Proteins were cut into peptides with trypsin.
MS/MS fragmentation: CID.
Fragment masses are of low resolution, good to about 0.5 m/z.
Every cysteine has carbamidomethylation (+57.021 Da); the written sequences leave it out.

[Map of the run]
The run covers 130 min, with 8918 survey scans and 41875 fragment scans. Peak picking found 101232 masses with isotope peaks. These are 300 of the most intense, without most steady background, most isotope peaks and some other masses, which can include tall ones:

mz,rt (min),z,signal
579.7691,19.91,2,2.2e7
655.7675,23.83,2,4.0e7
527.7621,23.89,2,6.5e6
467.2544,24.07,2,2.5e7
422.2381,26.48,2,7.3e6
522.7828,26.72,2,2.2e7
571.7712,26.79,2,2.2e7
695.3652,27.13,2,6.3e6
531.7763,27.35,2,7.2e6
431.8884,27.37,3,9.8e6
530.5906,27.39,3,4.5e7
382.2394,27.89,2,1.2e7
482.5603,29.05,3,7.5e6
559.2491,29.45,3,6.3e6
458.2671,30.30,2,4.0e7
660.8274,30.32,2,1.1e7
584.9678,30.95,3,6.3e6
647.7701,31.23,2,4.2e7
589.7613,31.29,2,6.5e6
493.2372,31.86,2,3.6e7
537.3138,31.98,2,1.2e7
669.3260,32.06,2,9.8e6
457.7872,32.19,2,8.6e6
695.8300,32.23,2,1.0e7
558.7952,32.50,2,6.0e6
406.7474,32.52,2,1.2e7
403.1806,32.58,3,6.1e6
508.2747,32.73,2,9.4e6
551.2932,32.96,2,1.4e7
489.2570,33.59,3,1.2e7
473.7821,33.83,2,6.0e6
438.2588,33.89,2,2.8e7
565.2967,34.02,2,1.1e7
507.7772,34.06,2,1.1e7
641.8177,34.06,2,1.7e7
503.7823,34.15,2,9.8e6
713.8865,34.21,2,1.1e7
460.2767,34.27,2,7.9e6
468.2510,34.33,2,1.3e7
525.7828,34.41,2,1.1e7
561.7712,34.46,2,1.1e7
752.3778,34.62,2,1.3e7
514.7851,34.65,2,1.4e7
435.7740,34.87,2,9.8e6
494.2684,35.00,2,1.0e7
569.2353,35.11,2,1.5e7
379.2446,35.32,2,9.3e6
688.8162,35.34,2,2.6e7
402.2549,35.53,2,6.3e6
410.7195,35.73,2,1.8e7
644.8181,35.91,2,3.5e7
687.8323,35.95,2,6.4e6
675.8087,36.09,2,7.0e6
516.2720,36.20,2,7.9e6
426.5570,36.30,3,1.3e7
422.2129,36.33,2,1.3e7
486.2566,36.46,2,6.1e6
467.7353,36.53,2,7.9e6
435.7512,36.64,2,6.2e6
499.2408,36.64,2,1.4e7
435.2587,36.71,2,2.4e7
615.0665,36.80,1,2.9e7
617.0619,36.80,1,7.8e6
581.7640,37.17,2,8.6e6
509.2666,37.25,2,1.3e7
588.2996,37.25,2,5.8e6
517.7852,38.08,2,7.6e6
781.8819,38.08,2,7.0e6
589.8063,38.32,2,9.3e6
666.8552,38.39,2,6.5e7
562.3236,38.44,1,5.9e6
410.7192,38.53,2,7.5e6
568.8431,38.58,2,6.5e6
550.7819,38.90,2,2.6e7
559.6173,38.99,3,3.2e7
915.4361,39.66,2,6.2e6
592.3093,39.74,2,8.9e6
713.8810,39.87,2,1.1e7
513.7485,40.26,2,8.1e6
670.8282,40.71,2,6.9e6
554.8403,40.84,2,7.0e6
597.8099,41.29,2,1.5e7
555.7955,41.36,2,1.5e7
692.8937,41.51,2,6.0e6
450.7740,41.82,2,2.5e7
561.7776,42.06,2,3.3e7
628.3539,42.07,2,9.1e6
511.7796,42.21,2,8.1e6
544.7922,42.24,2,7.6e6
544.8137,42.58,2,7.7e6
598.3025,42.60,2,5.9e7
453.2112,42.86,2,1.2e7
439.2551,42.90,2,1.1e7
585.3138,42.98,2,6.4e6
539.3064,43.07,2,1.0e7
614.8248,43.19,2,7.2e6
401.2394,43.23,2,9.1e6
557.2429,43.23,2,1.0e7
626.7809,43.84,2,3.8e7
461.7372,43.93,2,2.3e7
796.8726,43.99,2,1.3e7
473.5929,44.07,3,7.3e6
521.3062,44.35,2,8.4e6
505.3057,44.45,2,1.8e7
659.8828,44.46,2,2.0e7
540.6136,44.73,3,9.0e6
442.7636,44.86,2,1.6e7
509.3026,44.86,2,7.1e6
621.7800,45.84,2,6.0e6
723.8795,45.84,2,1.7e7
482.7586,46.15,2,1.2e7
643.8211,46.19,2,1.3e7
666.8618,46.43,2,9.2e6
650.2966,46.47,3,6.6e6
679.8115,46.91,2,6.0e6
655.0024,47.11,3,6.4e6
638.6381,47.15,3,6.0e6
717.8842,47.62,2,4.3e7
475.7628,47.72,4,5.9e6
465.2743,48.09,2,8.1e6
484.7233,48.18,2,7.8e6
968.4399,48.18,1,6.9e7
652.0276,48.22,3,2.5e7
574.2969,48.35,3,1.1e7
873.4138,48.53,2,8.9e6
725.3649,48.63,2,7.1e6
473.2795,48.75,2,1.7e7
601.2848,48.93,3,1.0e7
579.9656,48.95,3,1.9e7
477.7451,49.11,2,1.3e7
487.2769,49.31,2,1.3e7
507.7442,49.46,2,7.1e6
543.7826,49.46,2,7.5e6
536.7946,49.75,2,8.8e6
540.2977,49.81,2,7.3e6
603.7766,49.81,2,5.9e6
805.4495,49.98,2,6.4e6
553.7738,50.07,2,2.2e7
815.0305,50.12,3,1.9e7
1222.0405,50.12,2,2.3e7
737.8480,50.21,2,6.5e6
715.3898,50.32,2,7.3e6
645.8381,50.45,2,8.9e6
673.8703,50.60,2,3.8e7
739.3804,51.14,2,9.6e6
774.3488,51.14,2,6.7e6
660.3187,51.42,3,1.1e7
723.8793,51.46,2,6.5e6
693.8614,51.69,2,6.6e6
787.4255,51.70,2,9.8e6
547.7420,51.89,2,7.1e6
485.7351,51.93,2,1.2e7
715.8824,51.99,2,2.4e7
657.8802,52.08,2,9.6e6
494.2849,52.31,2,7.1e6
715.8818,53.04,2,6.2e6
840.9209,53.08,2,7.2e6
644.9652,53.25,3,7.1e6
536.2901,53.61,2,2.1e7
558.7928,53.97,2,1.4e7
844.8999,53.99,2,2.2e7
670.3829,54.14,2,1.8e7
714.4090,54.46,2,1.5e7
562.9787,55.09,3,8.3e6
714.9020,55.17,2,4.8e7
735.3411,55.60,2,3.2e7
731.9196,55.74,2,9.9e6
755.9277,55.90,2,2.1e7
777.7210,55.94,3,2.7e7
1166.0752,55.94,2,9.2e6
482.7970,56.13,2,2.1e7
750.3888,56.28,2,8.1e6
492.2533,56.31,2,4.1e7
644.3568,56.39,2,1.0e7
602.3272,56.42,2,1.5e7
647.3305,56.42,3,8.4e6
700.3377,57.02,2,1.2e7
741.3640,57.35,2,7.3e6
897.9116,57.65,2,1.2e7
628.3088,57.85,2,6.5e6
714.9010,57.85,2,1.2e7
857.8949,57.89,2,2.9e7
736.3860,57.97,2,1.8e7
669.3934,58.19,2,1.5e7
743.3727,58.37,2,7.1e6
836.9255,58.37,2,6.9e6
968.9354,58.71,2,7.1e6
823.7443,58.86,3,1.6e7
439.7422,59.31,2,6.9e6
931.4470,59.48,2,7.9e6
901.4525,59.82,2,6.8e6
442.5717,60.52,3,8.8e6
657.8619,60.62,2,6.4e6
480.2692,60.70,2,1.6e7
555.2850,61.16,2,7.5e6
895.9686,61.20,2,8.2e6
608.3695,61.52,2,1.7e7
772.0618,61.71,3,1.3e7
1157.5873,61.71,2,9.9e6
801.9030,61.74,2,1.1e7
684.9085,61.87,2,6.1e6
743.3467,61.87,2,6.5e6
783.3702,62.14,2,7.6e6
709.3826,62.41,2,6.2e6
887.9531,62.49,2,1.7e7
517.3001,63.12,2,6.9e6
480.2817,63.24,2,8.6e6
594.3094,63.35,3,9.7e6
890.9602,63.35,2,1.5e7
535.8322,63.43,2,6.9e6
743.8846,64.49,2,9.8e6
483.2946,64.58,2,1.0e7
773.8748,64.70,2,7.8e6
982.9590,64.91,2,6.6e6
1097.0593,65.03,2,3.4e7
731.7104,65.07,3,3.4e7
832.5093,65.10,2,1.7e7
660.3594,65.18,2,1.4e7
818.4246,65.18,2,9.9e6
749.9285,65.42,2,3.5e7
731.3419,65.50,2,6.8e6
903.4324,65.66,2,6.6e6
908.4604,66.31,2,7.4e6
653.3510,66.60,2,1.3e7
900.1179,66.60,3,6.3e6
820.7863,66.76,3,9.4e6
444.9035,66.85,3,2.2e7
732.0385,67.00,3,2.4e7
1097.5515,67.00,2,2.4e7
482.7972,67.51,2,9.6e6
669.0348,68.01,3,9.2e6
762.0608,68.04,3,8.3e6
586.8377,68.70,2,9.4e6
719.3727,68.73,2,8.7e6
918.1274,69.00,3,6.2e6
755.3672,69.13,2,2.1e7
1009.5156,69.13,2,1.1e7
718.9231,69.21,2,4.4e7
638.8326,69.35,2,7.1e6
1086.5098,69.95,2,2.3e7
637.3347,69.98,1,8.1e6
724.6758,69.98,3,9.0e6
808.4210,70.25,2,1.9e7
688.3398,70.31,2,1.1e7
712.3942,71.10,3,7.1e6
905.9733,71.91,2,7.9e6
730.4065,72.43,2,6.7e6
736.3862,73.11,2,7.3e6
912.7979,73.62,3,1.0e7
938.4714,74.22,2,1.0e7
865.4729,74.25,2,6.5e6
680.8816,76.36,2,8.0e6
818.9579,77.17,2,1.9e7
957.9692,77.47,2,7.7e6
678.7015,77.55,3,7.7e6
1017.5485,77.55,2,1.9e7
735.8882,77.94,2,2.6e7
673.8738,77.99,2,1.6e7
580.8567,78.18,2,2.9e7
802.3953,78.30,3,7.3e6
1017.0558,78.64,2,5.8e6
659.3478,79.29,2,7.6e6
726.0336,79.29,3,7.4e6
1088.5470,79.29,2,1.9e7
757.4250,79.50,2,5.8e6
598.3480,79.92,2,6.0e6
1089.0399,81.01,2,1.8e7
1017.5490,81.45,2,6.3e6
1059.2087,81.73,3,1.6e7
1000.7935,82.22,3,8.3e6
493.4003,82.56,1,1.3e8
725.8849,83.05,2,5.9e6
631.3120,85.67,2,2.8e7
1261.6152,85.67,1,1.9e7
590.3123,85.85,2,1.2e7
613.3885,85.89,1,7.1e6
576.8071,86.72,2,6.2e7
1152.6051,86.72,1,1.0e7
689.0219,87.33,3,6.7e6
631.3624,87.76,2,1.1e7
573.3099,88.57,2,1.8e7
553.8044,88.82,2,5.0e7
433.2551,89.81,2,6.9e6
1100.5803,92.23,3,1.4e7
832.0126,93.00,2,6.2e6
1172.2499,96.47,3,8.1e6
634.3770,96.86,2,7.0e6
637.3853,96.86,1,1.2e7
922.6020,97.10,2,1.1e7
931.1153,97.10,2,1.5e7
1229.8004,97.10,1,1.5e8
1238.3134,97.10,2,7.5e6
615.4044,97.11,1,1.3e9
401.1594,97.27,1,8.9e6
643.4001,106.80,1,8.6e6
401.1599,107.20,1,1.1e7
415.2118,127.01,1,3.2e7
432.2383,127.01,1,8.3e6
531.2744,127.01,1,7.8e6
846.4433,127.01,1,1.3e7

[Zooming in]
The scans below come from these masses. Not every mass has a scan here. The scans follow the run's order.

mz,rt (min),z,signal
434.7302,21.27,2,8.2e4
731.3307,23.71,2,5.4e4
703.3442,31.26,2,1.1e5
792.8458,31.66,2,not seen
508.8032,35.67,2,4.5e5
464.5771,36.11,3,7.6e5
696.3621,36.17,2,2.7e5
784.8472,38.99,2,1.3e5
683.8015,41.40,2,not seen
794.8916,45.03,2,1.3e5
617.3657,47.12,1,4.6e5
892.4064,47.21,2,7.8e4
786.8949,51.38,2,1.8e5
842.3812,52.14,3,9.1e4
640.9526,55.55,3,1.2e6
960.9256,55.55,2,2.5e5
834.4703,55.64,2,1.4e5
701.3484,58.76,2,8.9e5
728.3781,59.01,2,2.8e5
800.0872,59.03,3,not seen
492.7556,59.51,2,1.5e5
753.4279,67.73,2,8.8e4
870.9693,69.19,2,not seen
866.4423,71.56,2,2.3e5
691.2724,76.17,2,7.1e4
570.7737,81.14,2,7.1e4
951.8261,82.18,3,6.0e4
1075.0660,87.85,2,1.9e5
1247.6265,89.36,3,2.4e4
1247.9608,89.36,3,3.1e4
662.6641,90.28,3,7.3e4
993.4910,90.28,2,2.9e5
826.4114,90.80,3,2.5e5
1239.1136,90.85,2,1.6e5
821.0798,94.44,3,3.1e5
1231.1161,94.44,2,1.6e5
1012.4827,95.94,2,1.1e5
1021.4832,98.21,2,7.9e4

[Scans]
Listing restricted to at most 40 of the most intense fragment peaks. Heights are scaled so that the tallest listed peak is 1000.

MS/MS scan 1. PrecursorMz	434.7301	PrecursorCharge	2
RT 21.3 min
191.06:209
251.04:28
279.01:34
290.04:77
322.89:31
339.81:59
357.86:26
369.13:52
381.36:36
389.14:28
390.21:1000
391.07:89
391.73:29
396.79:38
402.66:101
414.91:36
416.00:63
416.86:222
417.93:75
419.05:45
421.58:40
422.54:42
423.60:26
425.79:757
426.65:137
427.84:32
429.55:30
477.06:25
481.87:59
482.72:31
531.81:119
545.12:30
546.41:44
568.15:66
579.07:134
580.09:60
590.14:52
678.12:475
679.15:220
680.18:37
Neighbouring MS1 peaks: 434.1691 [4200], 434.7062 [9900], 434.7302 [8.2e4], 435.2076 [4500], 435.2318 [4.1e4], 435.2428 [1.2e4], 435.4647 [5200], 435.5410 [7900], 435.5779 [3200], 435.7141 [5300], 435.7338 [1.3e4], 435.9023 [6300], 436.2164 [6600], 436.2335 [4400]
Top candidate: HAAEAVVTA (low)
Interpreted peaks:
y2: 191.06
y3: 290.04
y4: 389.14
b6: 579.07
b7: 678.12
b8++: 390.21
precursor-H2O++: 425.79
b6 iso1: 580.09
b7 iso1: 679.15

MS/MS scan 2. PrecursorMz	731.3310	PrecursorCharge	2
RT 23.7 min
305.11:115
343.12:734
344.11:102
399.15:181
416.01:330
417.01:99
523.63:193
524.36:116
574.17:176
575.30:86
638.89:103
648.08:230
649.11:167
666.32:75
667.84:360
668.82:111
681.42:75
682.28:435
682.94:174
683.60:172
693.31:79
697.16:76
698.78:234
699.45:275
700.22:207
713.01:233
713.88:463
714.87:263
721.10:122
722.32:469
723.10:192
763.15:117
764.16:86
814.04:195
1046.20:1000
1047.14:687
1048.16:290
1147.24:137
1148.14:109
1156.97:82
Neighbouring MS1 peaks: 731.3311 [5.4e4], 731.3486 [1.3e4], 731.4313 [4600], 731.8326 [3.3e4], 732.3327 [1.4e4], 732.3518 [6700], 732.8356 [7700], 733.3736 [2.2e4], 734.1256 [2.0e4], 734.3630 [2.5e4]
Top candidate: GQETPGEDPM[+15.9949]VTGK (fairly high)
Interpreted peaks:
y3: 305.11
y6: 648.08
y7: 763.15
y10: 1046.20
y10++: 523.63
y11: 1147.24
y11++: 574.17
y12++: 638.89
b4: 416.01
b8: 814.04
precursor-H2O++: 722.32
b4 iso1: 417.01
y10 iso1: 1047.14
y11 iso1: 1148.14

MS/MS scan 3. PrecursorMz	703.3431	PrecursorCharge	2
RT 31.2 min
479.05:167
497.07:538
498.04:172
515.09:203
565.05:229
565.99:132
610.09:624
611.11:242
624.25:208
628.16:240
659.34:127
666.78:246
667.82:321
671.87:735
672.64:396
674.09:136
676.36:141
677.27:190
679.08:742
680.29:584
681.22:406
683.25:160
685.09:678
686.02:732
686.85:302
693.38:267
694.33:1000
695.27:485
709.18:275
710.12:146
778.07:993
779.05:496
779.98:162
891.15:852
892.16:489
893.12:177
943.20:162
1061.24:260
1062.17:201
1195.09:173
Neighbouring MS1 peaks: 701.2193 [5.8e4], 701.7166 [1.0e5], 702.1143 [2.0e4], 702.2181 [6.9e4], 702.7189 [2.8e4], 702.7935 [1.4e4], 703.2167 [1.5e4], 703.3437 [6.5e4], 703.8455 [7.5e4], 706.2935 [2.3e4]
Top candidate: GTGEGLIVNSDSEK (fairly high)
Interpreted peaks:
y5: 565.05
y6: 679.08
y7: 778.07
y8: 891.15
y10: 1061.24
y12++: 624.25
b6: 515.09
b7: 628.16
b6-H2O: 497.07
b7-H2O: 610.09
b8-H2O: 709.18
precursor-H2O++: 694.33
b6-H2O iso1: 498.04
b7-H2O iso1: 611.11
b8-H2O iso1: 710.12
y7 iso1: 779.05
y8 iso1: 892.16
y10 iso1: 1062.17

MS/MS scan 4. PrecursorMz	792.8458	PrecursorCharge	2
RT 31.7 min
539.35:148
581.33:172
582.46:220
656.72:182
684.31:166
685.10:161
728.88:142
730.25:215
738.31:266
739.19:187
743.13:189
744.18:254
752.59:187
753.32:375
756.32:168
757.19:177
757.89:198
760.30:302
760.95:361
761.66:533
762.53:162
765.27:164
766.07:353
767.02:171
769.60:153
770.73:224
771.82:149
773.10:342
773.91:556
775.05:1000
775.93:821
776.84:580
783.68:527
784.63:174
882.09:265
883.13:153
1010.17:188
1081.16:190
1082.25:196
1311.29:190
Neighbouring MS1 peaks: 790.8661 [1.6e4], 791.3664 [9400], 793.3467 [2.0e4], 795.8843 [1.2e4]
Top candidate: LCTEAQECM[+15.9949]LTGR (fairly high)
Interpreted peaks:
y6: 753.32
y7: 882.09
y8: 1010.17
y9: 1081.16
y11: 1311.29
precursor-H2O++: 783.68
y7 iso1: 883.13

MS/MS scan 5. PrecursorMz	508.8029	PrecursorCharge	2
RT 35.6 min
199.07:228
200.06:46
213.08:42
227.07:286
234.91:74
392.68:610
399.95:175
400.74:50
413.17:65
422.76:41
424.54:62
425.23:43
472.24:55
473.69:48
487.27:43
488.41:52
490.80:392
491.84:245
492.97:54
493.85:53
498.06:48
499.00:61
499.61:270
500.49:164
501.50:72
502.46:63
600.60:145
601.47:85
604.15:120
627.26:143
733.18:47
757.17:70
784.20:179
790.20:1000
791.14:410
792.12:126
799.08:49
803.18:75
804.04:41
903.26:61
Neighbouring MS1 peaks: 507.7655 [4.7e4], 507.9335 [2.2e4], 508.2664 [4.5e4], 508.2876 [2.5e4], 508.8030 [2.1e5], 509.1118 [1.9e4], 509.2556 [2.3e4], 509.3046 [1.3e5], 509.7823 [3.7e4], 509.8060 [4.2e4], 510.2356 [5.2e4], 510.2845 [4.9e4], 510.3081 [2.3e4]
Top candidate: LLGELKTDK (low) / ILGESSVIAK (very low)
More than one sequence is compatible with the scan.
Interpreted peaks (best match):
y4: 490.80
y5: 604.15
y6: 733.18
y7: 790.20
y8: 903.26
b2: 227.07
b4: 413.17
a2: 199.07
a5: 498.06
precursor-H2O++: 499.61
y7 iso1: 791.14

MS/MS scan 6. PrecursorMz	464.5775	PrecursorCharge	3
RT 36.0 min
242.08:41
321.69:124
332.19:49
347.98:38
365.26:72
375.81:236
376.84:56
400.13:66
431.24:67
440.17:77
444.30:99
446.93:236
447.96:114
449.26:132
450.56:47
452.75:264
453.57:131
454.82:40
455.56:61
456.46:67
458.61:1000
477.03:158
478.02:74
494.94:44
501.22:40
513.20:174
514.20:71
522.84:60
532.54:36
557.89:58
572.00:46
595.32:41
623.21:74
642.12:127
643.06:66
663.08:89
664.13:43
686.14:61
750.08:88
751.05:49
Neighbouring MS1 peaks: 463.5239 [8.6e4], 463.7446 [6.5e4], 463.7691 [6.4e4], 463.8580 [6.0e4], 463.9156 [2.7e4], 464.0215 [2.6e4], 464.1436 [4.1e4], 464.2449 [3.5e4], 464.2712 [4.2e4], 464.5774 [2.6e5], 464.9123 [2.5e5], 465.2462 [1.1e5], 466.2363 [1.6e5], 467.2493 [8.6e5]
Top candidate: KLSAIESWENSK (high)
Interpreted peaks:
y3: 347.98
y4: 477.03
y5: 663.08
y6: 750.08
y6++: 375.81
y7++: 440.17
b2: 242.08
b4: 400.13
b5: 513.20
b6: 642.12
b6++: 321.69
b7++: 365.26
b8-H2O++: 449.26
b5 iso1: 514.20
b6 iso1: 643.06
y5 iso1: 664.13
y6 iso1: 751.05

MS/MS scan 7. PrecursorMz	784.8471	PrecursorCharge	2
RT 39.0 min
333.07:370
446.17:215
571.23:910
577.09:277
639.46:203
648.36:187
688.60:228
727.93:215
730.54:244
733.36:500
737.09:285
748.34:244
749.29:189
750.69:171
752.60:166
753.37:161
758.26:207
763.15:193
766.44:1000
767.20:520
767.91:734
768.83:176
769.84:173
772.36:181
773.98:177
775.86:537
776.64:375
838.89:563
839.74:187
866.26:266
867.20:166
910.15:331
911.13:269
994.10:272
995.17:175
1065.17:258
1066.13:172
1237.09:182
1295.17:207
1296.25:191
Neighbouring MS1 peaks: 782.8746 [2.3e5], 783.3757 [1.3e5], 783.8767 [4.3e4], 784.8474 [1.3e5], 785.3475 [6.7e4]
Compared with scan 4, this peptide measures about 16.00 Da lighter. Moved by the same mass: scan 4's y6 to 737.09, y7 to 866.26, y8 to 994.10, y9 to 1065.17, y11 to 1295.17.
Top candidate: LCTEAQECMLTGR (high)
Interpreted peaks:
y3: 333.07
y4: 446.17
y5: 577.09
y6: 737.09
y7: 866.26
y8: 994.10
y9: 1065.17
y11: 1295.17
y11++: 648.36
precursor-H2O++: 775.86
y7 iso1: 867.20
y8 iso1: 995.17
y9 iso1: 1066.13
y11 iso1: 1296.25

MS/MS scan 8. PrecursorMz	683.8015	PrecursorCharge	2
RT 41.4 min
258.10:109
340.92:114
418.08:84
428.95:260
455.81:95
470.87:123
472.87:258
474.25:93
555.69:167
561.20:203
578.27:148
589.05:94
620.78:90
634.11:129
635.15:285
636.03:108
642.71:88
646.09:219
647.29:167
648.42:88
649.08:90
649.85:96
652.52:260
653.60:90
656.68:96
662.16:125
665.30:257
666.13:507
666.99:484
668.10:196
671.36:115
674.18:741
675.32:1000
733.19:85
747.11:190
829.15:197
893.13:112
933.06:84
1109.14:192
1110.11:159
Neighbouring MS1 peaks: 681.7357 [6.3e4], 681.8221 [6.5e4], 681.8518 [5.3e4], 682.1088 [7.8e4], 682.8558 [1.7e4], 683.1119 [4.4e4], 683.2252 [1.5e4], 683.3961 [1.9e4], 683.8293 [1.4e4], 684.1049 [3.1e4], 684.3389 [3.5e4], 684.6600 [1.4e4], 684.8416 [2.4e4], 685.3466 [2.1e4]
Top candidate: AWDTCSDIVGDK (high)
Interpreted peaks:
y4: 418.08
y6: 646.09
y7: 733.19
y8: 893.13
y10: 1109.14
b2: 258.10
b5: 634.11
y10 iso1: 1110.11

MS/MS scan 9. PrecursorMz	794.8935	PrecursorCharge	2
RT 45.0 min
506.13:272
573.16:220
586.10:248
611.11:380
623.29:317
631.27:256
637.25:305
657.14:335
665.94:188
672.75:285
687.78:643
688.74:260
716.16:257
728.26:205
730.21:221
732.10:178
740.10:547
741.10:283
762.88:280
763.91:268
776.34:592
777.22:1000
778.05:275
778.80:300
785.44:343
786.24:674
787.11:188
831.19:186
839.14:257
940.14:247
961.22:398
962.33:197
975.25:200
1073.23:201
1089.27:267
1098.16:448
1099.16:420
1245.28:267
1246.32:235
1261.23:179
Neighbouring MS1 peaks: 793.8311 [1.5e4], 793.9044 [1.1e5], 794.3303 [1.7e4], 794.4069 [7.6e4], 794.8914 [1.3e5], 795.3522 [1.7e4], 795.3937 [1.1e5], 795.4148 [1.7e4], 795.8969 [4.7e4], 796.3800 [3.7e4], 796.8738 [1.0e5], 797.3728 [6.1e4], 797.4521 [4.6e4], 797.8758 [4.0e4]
Top candidate: ITLYGTTVETTDM[+15.9949]K (high)
Interpreted peaks:
y5: 611.11
y6: 740.10
y7: 839.14
y8: 940.14
y10: 1098.16
y11: 1261.23
y12++: 687.78
b7-H2O: 732.10
b8-H2O: 831.19
b6-H2O or y11++: 631.27
precursor-H2O++: 785.44
y6 iso1: 741.10

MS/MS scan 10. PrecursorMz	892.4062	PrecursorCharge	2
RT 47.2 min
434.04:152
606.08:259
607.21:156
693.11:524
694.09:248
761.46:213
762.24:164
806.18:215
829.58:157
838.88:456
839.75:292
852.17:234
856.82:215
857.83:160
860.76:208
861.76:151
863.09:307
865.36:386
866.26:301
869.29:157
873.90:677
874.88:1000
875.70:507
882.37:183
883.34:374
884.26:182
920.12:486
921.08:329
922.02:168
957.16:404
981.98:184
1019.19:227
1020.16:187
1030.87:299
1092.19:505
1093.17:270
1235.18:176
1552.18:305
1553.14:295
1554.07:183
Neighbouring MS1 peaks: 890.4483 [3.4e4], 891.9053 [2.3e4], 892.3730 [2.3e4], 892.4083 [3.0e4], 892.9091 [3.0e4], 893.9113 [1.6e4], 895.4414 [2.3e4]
Top candidate: FLGDDSEVNLSGDGTEK isolated at M+1 (high)
Interpreted peaks:
y4: 434.04
y6: 606.08
y7: 693.11
y8: 806.18
y9: 920.12
y10: 1019.19
b8: 863.09
y7 iso1: 694.09
y9 iso1: 921.08
y10 iso1: 1020.16

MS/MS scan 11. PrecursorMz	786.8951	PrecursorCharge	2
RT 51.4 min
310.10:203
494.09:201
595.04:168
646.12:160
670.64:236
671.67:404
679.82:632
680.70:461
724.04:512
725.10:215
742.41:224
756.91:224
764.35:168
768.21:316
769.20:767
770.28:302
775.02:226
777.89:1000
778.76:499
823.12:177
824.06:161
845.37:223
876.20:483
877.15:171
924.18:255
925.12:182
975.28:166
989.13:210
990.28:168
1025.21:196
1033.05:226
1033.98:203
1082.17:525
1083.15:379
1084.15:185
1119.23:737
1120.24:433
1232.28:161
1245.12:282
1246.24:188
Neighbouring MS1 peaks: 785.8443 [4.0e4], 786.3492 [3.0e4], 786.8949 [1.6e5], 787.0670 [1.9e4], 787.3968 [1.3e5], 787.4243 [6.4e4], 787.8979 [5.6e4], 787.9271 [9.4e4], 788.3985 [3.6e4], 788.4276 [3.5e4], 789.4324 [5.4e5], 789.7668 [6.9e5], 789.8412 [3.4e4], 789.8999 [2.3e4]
Compared with scan 9, the neutral mass is about 16.00 Da lighter. Moved by the same mass: that scan's y5 to 595.04, y6 to 724.04, y7 to 823.12, y8 to 924.18, y10 to 1082.17.
Top candidate: ITLYGTTVETTDMK (high)
Interpreted peaks:
y4: 494.09
y5: 595.04
y6: 724.04
y7: 823.12
y8: 924.18
y9: 1025.21
y10: 1082.17
y11: 1245.12
y12++: 679.82
y12-H2O++: 670.64
b3-H2O: 310.10
precursor-H2O++: 777.89
y6 iso1: 725.10
y8 iso1: 925.12
y10 iso1: 1083.15
y11 iso1: 1246.24

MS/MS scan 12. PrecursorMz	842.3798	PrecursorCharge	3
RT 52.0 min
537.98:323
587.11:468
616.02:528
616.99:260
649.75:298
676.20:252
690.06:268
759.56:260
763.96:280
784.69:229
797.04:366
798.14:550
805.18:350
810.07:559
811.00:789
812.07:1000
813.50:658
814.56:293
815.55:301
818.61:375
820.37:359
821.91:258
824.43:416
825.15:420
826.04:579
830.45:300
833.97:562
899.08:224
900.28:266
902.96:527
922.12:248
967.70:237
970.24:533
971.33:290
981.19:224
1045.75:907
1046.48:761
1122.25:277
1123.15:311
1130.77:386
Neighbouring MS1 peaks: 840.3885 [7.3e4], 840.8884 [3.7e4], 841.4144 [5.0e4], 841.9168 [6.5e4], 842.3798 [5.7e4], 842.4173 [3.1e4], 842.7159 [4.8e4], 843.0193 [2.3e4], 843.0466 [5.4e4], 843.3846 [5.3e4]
Top candidate: YTSVTLEHGM[+15.9949]CPSFSPQPEWR (fairly high)
Interpreted peaks:
y4: 587.11
y6: 812.07
y7: 899.08
y8: 1046.48
y10++: 616.02
y13++: 798.14
y19++: 1130.77
b17++ or b9-H2O: 970.24

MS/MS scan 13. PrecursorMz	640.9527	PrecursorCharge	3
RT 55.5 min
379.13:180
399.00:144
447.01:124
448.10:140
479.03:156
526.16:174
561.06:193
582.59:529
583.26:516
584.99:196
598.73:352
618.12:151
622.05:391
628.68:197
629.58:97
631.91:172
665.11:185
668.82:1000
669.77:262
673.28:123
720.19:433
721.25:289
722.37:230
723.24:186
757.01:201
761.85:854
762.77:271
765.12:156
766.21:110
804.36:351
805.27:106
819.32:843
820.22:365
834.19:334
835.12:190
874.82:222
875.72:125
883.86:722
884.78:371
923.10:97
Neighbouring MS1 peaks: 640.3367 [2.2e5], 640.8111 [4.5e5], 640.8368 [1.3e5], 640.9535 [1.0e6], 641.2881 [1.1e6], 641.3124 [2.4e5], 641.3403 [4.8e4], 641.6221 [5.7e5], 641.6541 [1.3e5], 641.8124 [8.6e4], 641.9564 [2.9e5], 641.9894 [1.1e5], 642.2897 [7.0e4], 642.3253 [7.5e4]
Top candidate: GPEDWGDLKEEWATCK (high)
Interpreted peaks:
y4: 479.03
y5: 665.11
y7: 923.10
y8++: 526.16
y9++: 582.59
y11++: 668.82
y12++: 761.85
y13++: 819.32
y14++: 883.86
y15+++: 622.05
b4: 399.00
b5: 584.99
b7: 757.01
b11++: 628.68

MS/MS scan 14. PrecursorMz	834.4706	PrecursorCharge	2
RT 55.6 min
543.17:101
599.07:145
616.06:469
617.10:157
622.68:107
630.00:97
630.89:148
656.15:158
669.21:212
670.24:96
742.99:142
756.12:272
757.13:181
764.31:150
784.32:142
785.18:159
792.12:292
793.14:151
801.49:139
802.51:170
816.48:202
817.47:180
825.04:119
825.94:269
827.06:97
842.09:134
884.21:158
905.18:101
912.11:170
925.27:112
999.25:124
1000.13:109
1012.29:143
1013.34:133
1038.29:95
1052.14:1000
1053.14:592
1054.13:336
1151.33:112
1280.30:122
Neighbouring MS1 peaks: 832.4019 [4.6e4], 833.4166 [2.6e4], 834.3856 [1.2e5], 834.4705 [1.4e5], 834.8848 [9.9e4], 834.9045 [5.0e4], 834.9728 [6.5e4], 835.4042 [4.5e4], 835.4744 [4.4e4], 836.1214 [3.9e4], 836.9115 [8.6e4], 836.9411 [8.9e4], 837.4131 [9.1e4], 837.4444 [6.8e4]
Top candidate: SDQVLLQQSPLALQK (fairly high)
Interpreted peaks:
y6: 669.21
y7: 756.12
y8: 884.21
y9: 1012.29
b5: 543.17
b6: 656.15
b7: 784.32
b8: 912.11
b9: 999.25
b12: 1280.30
y6 iso1: 670.24

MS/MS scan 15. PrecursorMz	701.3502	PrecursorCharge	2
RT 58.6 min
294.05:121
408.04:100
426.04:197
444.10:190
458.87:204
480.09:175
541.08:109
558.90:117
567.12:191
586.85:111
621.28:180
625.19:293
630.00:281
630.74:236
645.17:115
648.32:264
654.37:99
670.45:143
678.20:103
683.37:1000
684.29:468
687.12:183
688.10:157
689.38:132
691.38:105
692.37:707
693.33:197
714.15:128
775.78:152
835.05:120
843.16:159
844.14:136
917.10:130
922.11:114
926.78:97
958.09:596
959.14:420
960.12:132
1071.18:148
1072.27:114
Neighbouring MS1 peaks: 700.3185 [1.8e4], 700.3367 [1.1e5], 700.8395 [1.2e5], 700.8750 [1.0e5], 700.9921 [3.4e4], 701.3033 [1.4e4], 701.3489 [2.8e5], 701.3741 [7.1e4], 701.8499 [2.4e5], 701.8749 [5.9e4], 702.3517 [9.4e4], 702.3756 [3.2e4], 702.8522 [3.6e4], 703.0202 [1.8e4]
Top candidate: AASTLDFESSVFK (high)
Interpreted peaks:
y2: 294.05
y4: 480.09
y5: 567.12
y7: 843.16
y8: 958.09
y9: 1071.18
y10++: 586.85
b5: 444.10
b6: 558.90
b8: 835.05
b9: 922.11
b5-H2O: 426.04
b6-H2O: 541.08
y6-H2O or a7: 678.20
precursor-H2O++: 692.37
y8 iso1: 959.14
y9 iso1: 1072.27

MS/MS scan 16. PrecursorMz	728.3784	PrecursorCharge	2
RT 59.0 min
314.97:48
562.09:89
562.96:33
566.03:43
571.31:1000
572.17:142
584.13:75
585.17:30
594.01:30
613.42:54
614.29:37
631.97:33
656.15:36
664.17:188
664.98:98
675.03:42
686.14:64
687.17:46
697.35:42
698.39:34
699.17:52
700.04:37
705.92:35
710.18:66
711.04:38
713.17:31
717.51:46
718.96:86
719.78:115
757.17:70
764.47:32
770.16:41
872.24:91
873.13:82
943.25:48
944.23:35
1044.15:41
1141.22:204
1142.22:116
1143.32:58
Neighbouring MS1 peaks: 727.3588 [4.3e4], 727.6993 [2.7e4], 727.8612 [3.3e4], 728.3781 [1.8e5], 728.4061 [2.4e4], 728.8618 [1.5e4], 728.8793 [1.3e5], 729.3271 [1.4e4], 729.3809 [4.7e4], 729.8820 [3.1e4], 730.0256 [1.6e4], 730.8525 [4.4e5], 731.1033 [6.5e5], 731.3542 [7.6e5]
Top candidate: AGWPTADAPDLTLK (high)
Interpreted peaks:
y6: 686.14
y7: 757.17
y8: 872.24
y9: 943.25
y11: 1141.22
y11++: 571.31
y12++: 664.17
b3: 314.97
b6: 584.13
b7: 699.17
b8: 770.16
y11-H2O++: 562.09
b6-H2O: 566.03
precursor-H2O++: 718.96
b6 iso1: 585.17
y9 iso1: 944.23
y11 iso1: 1142.22

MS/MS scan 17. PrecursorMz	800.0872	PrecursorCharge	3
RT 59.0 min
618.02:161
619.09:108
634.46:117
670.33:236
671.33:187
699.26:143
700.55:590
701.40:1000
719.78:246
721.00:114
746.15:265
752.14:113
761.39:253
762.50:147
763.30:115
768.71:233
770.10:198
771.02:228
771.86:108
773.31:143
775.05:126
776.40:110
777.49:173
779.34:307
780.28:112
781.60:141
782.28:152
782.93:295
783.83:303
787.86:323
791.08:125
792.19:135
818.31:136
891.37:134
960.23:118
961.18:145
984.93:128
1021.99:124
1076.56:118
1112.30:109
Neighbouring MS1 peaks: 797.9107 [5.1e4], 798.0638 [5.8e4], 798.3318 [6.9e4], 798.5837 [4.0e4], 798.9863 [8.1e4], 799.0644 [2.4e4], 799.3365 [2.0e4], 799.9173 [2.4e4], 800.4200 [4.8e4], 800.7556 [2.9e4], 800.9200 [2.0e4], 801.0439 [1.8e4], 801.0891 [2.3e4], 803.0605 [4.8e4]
Top candidate: M[+15.9949]PLLTHYEPIQVTLQTDQVR (fairly high)
Interpreted peaks:
b11++: 670.33
b12++: 719.78

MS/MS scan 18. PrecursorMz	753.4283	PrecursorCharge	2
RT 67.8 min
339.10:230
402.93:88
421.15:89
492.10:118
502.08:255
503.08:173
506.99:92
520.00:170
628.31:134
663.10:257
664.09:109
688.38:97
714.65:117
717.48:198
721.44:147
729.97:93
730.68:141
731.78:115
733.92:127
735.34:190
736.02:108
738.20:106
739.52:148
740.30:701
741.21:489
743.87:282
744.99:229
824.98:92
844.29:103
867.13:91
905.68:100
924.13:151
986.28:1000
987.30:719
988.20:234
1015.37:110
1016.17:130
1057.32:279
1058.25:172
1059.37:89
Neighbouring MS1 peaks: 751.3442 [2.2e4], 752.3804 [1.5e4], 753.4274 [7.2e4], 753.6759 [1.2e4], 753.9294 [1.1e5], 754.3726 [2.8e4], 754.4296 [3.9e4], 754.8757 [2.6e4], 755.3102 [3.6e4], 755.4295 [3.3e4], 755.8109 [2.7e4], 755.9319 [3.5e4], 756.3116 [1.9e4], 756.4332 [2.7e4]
Top candidate: YSVVAPIIGVQGFR (fairly high)
Interpreted peaks:
y4: 506.99
y6: 663.10
y9: 986.28
y10: 1057.32
y12++: 628.31
b5: 520.00
b5-H2O: 502.08
a4: 421.15
a5: 492.10
y6 iso1: 664.09
y9 iso1: 987.30
y10 iso1: 1058.25

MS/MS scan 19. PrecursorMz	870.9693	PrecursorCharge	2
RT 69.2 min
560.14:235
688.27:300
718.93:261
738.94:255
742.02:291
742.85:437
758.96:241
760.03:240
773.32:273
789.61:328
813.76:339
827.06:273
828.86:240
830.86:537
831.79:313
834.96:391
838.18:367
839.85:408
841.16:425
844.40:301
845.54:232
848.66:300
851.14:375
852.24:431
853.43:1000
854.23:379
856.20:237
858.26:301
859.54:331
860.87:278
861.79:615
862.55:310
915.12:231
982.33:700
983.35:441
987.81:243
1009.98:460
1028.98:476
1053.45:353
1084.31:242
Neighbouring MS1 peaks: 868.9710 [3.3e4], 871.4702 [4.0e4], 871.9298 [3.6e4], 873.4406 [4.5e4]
Top candidate: ALENEMAPILVVATNR (fairly high)
Interpreted peaks:
y5: 560.14
y9: 982.33
y10: 1053.45
b6: 688.27
b7: 758.96
b8: 856.20
b7-NH3: 742.02
precursor-H2O++: 861.79
y9 iso1: 983.35

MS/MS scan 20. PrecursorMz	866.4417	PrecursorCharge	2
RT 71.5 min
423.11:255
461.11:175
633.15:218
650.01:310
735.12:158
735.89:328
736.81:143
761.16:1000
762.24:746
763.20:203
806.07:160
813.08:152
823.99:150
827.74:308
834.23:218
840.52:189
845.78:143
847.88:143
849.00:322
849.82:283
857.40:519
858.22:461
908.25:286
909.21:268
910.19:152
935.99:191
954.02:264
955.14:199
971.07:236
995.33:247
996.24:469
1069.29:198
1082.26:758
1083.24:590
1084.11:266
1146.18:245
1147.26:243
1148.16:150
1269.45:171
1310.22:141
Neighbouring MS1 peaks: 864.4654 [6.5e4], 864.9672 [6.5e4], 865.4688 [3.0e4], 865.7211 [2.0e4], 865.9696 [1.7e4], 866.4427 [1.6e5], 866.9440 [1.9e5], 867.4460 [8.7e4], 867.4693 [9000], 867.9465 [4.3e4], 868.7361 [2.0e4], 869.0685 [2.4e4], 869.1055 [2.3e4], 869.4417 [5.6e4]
Top candidate: VYSNWSSFPQLYIK (fairly high)
Interpreted peaks:
y3: 423.11
y6: 761.16
y7: 908.25
y8: 995.33
y9: 1082.26
y12++: 735.12
b5: 650.01
b7: 823.99
b8: 971.07
b5-NH3: 633.15
b7-H2O: 806.07
precursor-H2O++: 857.40
y9 iso1: 1083.24

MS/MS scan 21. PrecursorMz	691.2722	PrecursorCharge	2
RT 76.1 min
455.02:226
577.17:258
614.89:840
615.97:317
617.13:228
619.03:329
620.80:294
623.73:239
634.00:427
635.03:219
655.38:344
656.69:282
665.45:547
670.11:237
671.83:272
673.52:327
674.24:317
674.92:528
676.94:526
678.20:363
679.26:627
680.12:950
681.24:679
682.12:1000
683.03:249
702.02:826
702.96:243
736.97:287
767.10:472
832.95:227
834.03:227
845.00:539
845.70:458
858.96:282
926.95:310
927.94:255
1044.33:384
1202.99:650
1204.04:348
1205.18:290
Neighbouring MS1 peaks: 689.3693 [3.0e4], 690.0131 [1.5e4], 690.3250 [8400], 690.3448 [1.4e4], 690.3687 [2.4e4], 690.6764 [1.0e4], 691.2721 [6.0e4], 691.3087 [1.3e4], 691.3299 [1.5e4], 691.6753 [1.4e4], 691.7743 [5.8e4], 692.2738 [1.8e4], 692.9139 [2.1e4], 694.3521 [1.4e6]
Top candidate: FQSWMSCYLC (fairly high)
Interpreted peaks:
y3: 455.02
y4: 614.89
y5: 702.02
y6: 832.95
b5: 680.12
b6: 767.10
precursor-H2O++: 682.12
y4 iso1: 615.97
y5 iso1: 702.96

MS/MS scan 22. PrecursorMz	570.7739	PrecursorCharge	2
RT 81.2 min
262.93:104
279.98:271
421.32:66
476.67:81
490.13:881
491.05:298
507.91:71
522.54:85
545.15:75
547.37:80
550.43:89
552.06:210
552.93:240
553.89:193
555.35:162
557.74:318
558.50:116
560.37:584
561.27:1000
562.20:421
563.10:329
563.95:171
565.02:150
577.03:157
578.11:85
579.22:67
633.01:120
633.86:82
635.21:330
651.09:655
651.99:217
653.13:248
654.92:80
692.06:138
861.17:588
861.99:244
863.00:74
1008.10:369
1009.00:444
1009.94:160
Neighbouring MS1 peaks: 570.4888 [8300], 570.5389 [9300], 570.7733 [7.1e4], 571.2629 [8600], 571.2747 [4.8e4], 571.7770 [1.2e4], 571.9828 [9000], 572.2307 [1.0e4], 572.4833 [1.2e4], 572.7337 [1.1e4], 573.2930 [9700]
Top candidate: LMGFDSPIFN (high)
Interpreted peaks:
y2: 279.98
y4: 490.13
y5: 577.03
y6: 692.06
b6: 651.09
b8: 861.17
b9: 1008.10
y2-NH3: 262.93
b6-H2O: 633.01
precursor-H2O++: 561.27
y4 iso1: 491.05
b6 iso1: 651.99
b8 iso1: 861.99

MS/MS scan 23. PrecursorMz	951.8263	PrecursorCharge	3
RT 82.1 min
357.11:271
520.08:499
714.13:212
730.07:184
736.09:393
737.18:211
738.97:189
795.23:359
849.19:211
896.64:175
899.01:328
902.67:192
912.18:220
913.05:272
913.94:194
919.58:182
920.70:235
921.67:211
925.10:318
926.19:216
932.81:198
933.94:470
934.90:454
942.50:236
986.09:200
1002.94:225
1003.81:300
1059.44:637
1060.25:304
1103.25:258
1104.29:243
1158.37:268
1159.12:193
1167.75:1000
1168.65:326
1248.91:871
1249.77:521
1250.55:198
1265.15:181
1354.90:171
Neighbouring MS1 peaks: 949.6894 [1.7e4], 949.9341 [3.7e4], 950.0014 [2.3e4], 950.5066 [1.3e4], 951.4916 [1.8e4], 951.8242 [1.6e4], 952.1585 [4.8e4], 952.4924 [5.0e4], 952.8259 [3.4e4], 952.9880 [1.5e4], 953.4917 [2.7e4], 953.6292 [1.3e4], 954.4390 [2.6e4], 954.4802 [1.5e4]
Top candidate: DKLIDQSGEPFFVLNSDVISEYPLK (fairly high)
Interpreted peaks:
y4: 520.08
y6: 736.09
y7: 849.19
b9: 986.09
b14++: 795.23
b18++: 1002.94
b19++: 1059.44
b20++: 1103.25
b21++: 1167.75
b21-H2O++: 1158.37
y3 or b3: 357.11
y13++ or b13++: 738.97
y22++ or b22++: 1248.91
y6 iso1: 737.18

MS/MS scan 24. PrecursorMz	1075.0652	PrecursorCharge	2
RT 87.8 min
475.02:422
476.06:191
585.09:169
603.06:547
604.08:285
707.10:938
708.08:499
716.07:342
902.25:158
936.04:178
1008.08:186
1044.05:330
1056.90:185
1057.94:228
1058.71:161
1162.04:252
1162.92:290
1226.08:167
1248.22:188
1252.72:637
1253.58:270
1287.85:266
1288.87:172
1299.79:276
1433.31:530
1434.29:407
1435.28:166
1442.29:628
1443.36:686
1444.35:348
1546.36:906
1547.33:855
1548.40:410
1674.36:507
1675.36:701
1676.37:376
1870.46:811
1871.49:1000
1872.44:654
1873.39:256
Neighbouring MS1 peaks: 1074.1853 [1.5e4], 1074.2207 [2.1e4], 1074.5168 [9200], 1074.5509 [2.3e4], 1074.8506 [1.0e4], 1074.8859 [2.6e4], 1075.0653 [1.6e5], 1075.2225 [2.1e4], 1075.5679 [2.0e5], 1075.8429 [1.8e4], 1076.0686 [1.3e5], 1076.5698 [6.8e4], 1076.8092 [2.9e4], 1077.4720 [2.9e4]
Top candidate: YGPIYIPSENLSVIQPVPY (low)
Interpreted peaks:
y4: 475.02
y5: 603.06
y6: 716.07
y8: 902.25
y13: 1442.29
b6: 707.10
b13: 1433.31
b14: 1546.36
y5-H2O: 585.09
y5 iso1: 604.08
b6 iso1: 708.08
b13 iso1: 1434.29
y13 iso1: 1443.36
b14 iso1: 1547.33

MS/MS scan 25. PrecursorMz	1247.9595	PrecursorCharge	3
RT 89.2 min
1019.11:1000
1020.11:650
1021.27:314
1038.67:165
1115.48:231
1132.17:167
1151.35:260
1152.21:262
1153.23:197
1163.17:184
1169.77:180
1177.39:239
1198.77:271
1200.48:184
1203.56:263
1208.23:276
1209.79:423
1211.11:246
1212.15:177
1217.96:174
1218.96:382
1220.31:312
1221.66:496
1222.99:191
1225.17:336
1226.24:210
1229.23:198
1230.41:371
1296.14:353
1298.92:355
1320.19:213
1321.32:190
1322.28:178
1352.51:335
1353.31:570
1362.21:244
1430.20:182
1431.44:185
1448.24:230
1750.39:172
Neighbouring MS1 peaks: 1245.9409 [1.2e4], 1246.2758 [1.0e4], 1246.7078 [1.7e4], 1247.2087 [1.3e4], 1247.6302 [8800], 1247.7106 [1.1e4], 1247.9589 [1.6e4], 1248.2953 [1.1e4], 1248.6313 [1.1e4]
Top candidate: IKPEEAVEAAISSLPDEVVDTVGATSLPSEDTVSER isolated at M+1 (fairly high)
Interpreted peaks:
y9: 1019.11
y10: 1132.17
y12: 1320.19
y14: 1448.24
y22++: 1152.21
y23++: 1208.23
y34++: 1750.39
y35+++: 1209.79
b11: 1151.35
b24++: 1211.11
y14-NH3: 1431.44
b12-H2O: 1220.31
y26++ or b27-H2O++: 1352.51
y9 iso1: 1020.11
y12 iso1: 1321.32

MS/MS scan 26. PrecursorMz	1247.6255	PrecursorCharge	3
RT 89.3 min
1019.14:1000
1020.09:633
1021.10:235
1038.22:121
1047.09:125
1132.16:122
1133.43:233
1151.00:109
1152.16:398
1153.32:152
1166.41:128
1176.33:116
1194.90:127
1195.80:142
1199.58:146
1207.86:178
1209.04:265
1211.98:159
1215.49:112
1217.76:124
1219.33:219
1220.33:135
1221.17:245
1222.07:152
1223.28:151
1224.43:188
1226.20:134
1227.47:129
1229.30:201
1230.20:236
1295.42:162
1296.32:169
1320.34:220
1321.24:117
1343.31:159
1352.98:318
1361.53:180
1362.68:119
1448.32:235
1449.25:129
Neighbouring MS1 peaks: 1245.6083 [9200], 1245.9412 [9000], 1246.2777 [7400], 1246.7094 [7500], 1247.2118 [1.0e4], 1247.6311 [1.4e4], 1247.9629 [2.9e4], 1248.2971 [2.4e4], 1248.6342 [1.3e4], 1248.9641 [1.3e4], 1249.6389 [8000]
Top candidate: IKPEEAVEAAISSLPDEVVDTVGATSLPSEDTVSER (fairly high)
Interpreted peaks:
y9: 1019.14
y10: 1132.16
y11: 1219.33
y12: 1320.34
y14: 1448.32
y22++: 1152.16
y25++: 1295.42
b10: 1038.22
b20++: 1047.09
b27++: 1361.53
b27-H2O++ or b27-NH3++: 1352.98
y9 iso1: 1020.09
y11 iso1: 1220.33
y12 iso1: 1321.24
y14 iso1: 1449.25

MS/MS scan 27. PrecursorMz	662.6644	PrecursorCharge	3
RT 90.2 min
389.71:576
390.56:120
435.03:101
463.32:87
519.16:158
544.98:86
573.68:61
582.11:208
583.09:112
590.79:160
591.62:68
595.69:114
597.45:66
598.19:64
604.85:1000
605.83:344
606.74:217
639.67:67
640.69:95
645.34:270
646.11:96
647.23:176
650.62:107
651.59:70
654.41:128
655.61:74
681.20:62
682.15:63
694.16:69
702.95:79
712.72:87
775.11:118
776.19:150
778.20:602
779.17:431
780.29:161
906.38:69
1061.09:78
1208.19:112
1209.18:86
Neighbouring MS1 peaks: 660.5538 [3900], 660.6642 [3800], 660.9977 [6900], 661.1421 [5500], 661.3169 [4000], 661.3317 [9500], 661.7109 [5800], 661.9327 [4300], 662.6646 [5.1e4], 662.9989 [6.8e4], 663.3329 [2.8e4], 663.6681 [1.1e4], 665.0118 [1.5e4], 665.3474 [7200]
Top candidate: EGNFDIVGNN[+0.9840]FPVFFIR (fairly high)
Interpreted peaks:
y3: 435.03
y4: 582.11
y5: 681.20
y6: 778.20
y6++: 389.71
y7++: 463.32
y12++: 712.72
b7: 775.11
b11: 1208.19
b11++: 604.85
b14++: 776.19
b16++: 906.38
b5-H2O: 544.98
b11-H2O++: 595.69
b11 iso1: 1209.18

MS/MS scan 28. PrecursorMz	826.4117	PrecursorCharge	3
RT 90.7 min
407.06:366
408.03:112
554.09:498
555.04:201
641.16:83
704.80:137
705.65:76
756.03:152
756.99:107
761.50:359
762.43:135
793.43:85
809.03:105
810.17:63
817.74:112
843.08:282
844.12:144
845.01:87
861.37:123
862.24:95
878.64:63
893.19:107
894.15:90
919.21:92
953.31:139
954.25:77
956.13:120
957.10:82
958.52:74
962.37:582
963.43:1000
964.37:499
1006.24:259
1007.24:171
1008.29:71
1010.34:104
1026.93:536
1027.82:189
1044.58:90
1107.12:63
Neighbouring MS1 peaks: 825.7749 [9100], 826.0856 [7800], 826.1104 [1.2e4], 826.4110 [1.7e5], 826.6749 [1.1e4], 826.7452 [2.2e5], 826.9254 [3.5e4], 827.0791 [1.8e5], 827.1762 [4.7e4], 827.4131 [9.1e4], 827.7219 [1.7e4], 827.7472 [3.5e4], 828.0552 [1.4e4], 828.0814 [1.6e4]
Top candidate: M[+15.9949]LLYQDIITGDELLSDSFPYK (fairly high)
Interpreted peaks:
y3: 407.06
y4: 554.09
y5: 641.16
y6: 756.03
y7: 843.08
y8: 956.13
b7: 893.19
b8: 1006.24
b9: 1107.12
b12++: 704.80
b13++: 761.50
b14++: 817.74
b15++: 861.37
b16++: 919.21
b17++: 962.37
b17-H2O++: 953.31
b18-H2O++: 1026.93
y3 iso1: 408.03
y4 iso1: 555.04
y7 iso1: 844.12
y8 iso1: 957.10
b8 iso1: 1007.24

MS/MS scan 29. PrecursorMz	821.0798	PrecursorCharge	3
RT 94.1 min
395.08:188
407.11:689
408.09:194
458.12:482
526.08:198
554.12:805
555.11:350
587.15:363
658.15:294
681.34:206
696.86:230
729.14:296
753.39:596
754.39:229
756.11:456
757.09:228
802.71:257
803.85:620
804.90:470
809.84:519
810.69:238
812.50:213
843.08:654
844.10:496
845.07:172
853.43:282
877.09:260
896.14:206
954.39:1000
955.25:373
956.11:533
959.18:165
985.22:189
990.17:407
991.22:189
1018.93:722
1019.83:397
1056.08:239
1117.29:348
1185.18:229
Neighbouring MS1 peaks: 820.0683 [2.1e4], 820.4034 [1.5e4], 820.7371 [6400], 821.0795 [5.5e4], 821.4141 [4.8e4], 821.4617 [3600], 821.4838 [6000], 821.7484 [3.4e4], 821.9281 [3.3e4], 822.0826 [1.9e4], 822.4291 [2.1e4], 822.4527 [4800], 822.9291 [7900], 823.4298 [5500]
Relative to scan 28, the neutral mass is about 16.00 Da lighter. The peaks in common include scan 28's y3, y4, y6, y7 and y8. Shifted by that mass, divided by the ion's charge: scan 28's b7 to 877.09, b8 to 990.17, b12++ to 696.86, b13++ to 753.39, b14++ to 809.84.
Top candidate: MLLYQDIITGDELLSDSFPYK (fairly high)
Interpreted peaks:
y3: 407.11
y4: 554.12
y6: 756.11
y7: 843.08
y8: 956.11
b7: 877.09
b8: 990.17
b12++: 696.86
b13++: 753.39
b14++: 809.84
b15++: 853.43
b17++: 954.39
b18-H2O++: 1018.93
y3 iso1: 408.09
y4 iso1: 555.11
y6 iso1: 757.09
b8 iso1: 991.22

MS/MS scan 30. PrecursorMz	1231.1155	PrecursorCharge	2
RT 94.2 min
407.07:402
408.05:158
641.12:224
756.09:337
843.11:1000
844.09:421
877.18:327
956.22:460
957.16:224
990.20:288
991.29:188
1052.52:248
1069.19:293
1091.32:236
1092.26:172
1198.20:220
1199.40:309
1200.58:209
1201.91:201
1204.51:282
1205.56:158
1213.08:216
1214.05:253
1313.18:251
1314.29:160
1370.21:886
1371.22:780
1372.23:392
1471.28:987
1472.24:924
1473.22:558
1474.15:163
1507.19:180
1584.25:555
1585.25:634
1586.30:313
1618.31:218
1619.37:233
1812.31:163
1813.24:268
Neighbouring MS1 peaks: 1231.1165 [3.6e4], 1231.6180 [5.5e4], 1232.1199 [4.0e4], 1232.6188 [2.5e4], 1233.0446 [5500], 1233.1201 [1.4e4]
Same neutral mass as scan 29, in a different charge state and at about the same time. Recurring here: that scan's b7, b8, y3, y6, y7 and y8.
Top candidate: MLLYQDIITGDELLSDSFPYK (high)
Interpreted peaks:
y3: 407.07
y5: 641.12
y6: 756.09
y7: 843.11
y8: 956.22
y9: 1069.19
y10: 1198.20
y11: 1313.18
y12: 1370.21
y13: 1471.28
y18++: 1052.52
b7: 877.18
b8: 990.20
b9: 1091.32
y7 iso1: 844.09
y8 iso1: 957.16
b8 iso1: 991.29
b9 iso1: 1092.26
y11 iso1: 1314.29
y12 iso1: 1371.22
y13 iso1: 1472.24

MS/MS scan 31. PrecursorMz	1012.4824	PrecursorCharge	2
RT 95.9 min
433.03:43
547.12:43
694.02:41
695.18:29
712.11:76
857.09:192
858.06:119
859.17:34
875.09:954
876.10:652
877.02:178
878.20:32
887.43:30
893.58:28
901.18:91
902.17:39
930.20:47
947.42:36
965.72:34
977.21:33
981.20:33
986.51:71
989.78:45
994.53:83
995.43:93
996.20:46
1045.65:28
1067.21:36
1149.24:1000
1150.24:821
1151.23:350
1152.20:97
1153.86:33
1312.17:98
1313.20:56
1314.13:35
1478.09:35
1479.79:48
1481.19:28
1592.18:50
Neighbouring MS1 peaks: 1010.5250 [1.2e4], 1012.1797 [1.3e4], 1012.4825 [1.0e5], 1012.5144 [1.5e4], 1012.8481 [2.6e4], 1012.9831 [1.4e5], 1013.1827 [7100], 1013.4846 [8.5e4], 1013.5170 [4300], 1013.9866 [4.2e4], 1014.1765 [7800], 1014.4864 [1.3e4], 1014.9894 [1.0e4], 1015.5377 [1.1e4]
Top candidate: GLGGSGDPAYPGGPFFNPLGF (fairly high)
Interpreted peaks:
y4: 433.03
y5: 547.12
y9: 995.43
y11: 1149.24
b9: 712.11
b10: 875.09
y9-H2O: 977.21
b10-H2O: 857.09
y12 or b15-H2O: 1312.17
b10-H2O iso1: 858.06
b10 iso1: 876.10
y11 iso1: 1150.24

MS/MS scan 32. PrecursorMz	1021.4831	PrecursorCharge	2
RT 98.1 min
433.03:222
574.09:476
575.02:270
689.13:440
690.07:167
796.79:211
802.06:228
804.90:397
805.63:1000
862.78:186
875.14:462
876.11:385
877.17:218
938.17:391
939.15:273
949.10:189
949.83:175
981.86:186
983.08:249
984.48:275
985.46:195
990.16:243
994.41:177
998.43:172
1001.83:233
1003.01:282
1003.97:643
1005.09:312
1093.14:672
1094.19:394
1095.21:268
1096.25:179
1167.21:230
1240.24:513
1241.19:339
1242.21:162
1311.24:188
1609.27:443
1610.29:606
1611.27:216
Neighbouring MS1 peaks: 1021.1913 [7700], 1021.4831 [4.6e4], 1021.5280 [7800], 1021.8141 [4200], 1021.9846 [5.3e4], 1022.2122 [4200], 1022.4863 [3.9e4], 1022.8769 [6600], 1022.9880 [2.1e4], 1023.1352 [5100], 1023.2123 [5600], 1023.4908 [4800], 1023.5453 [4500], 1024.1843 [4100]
Top candidate: FGIDPSNAFAFWDWVGGR (fairly high)
Interpreted peaks:
y5: 574.09
y6: 689.13
y7: 875.14
y9: 1093.14
y10: 1240.24
y11: 1311.24
y14: 1609.27
y14++: 805.63
y15++: 862.78
b4: 433.03
b8: 802.06
b9: 949.10
b11: 1167.21
y6 iso1: 690.07
y9 iso1: 1094.19
y10 iso1: 1241.19

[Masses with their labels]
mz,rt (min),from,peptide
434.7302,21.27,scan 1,HAAEAVVTA (uncertain)
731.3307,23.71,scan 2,GQETPGEDPM[+15.9949]VTGK
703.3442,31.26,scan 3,GTGEGLIVNSDSEK
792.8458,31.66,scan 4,LCTEAQECM[+15.9949]LTGR
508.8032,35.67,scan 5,LLGELKTDK (only a guess)
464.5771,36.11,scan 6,KLSAIESWENSK
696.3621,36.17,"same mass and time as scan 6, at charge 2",KLSAIESWENSK
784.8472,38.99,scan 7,LCTEAQECMLTGR
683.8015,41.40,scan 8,AWDTCSDIVGDK
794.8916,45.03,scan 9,ITLYGTTVETTDM[+15.9949]K
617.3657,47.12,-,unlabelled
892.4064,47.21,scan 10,FLGDDSEVNLSGDGTEK isolated at M+1
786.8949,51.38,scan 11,ITLYGTTVETTDMK
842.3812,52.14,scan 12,YTSVTLEHGM[+15.9949]CPSFSPQPEWR
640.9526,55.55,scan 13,GPEDWGDLKEEWATCK
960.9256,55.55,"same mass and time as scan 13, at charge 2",GPEDWGDLKEEWATCK
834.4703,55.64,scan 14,SDQVLLQQSPLALQK
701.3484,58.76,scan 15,AASTLDFESSVFK
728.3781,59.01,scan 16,AGWPTADAPDLTLK
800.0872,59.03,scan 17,M[+15.9949]PLLTHYEPIQVTLQTDQVR
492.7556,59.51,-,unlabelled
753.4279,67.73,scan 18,YSVVAPIIGVQGFR
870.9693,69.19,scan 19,ALENEMAPILVVATNR
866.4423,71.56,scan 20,VYSNWSSFPQLYIK
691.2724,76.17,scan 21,FQSWMSCYLC
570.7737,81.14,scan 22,LMGFDSPIFN
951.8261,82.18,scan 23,DKLIDQSGEPFFVLNSDVISEYPLK
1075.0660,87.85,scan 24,YGPIYIPSENLSVIQPVPY (uncertain)
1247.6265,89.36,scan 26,IKPEEAVEAAISSLPDEVVDTVGATSLPSEDTVSER
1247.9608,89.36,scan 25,IKPEEAVEAAISSLPDEVVDTVGATSLPSEDTVSER isolated at M+1
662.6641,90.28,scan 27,EGNFDIVGNN[+0.9840]FPVFFIR
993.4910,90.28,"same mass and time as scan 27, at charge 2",EGNFDIVGNN[+0.9840]FPVFFIR
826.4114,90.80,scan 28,M[+15.9949]LLYQDIITGDELLSDSFPYK
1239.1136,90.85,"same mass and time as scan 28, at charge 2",M[+15.9949]LLYQDIITGDELLSDSFPYK
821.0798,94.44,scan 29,MLLYQDIITGDELLSDSFPYK
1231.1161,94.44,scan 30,MLLYQDIITGDELLSDSFPYK
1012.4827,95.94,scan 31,GLGGSGDPAYPGGPFFNPLGF
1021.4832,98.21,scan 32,FGIDPSNAFAFWDWVGGR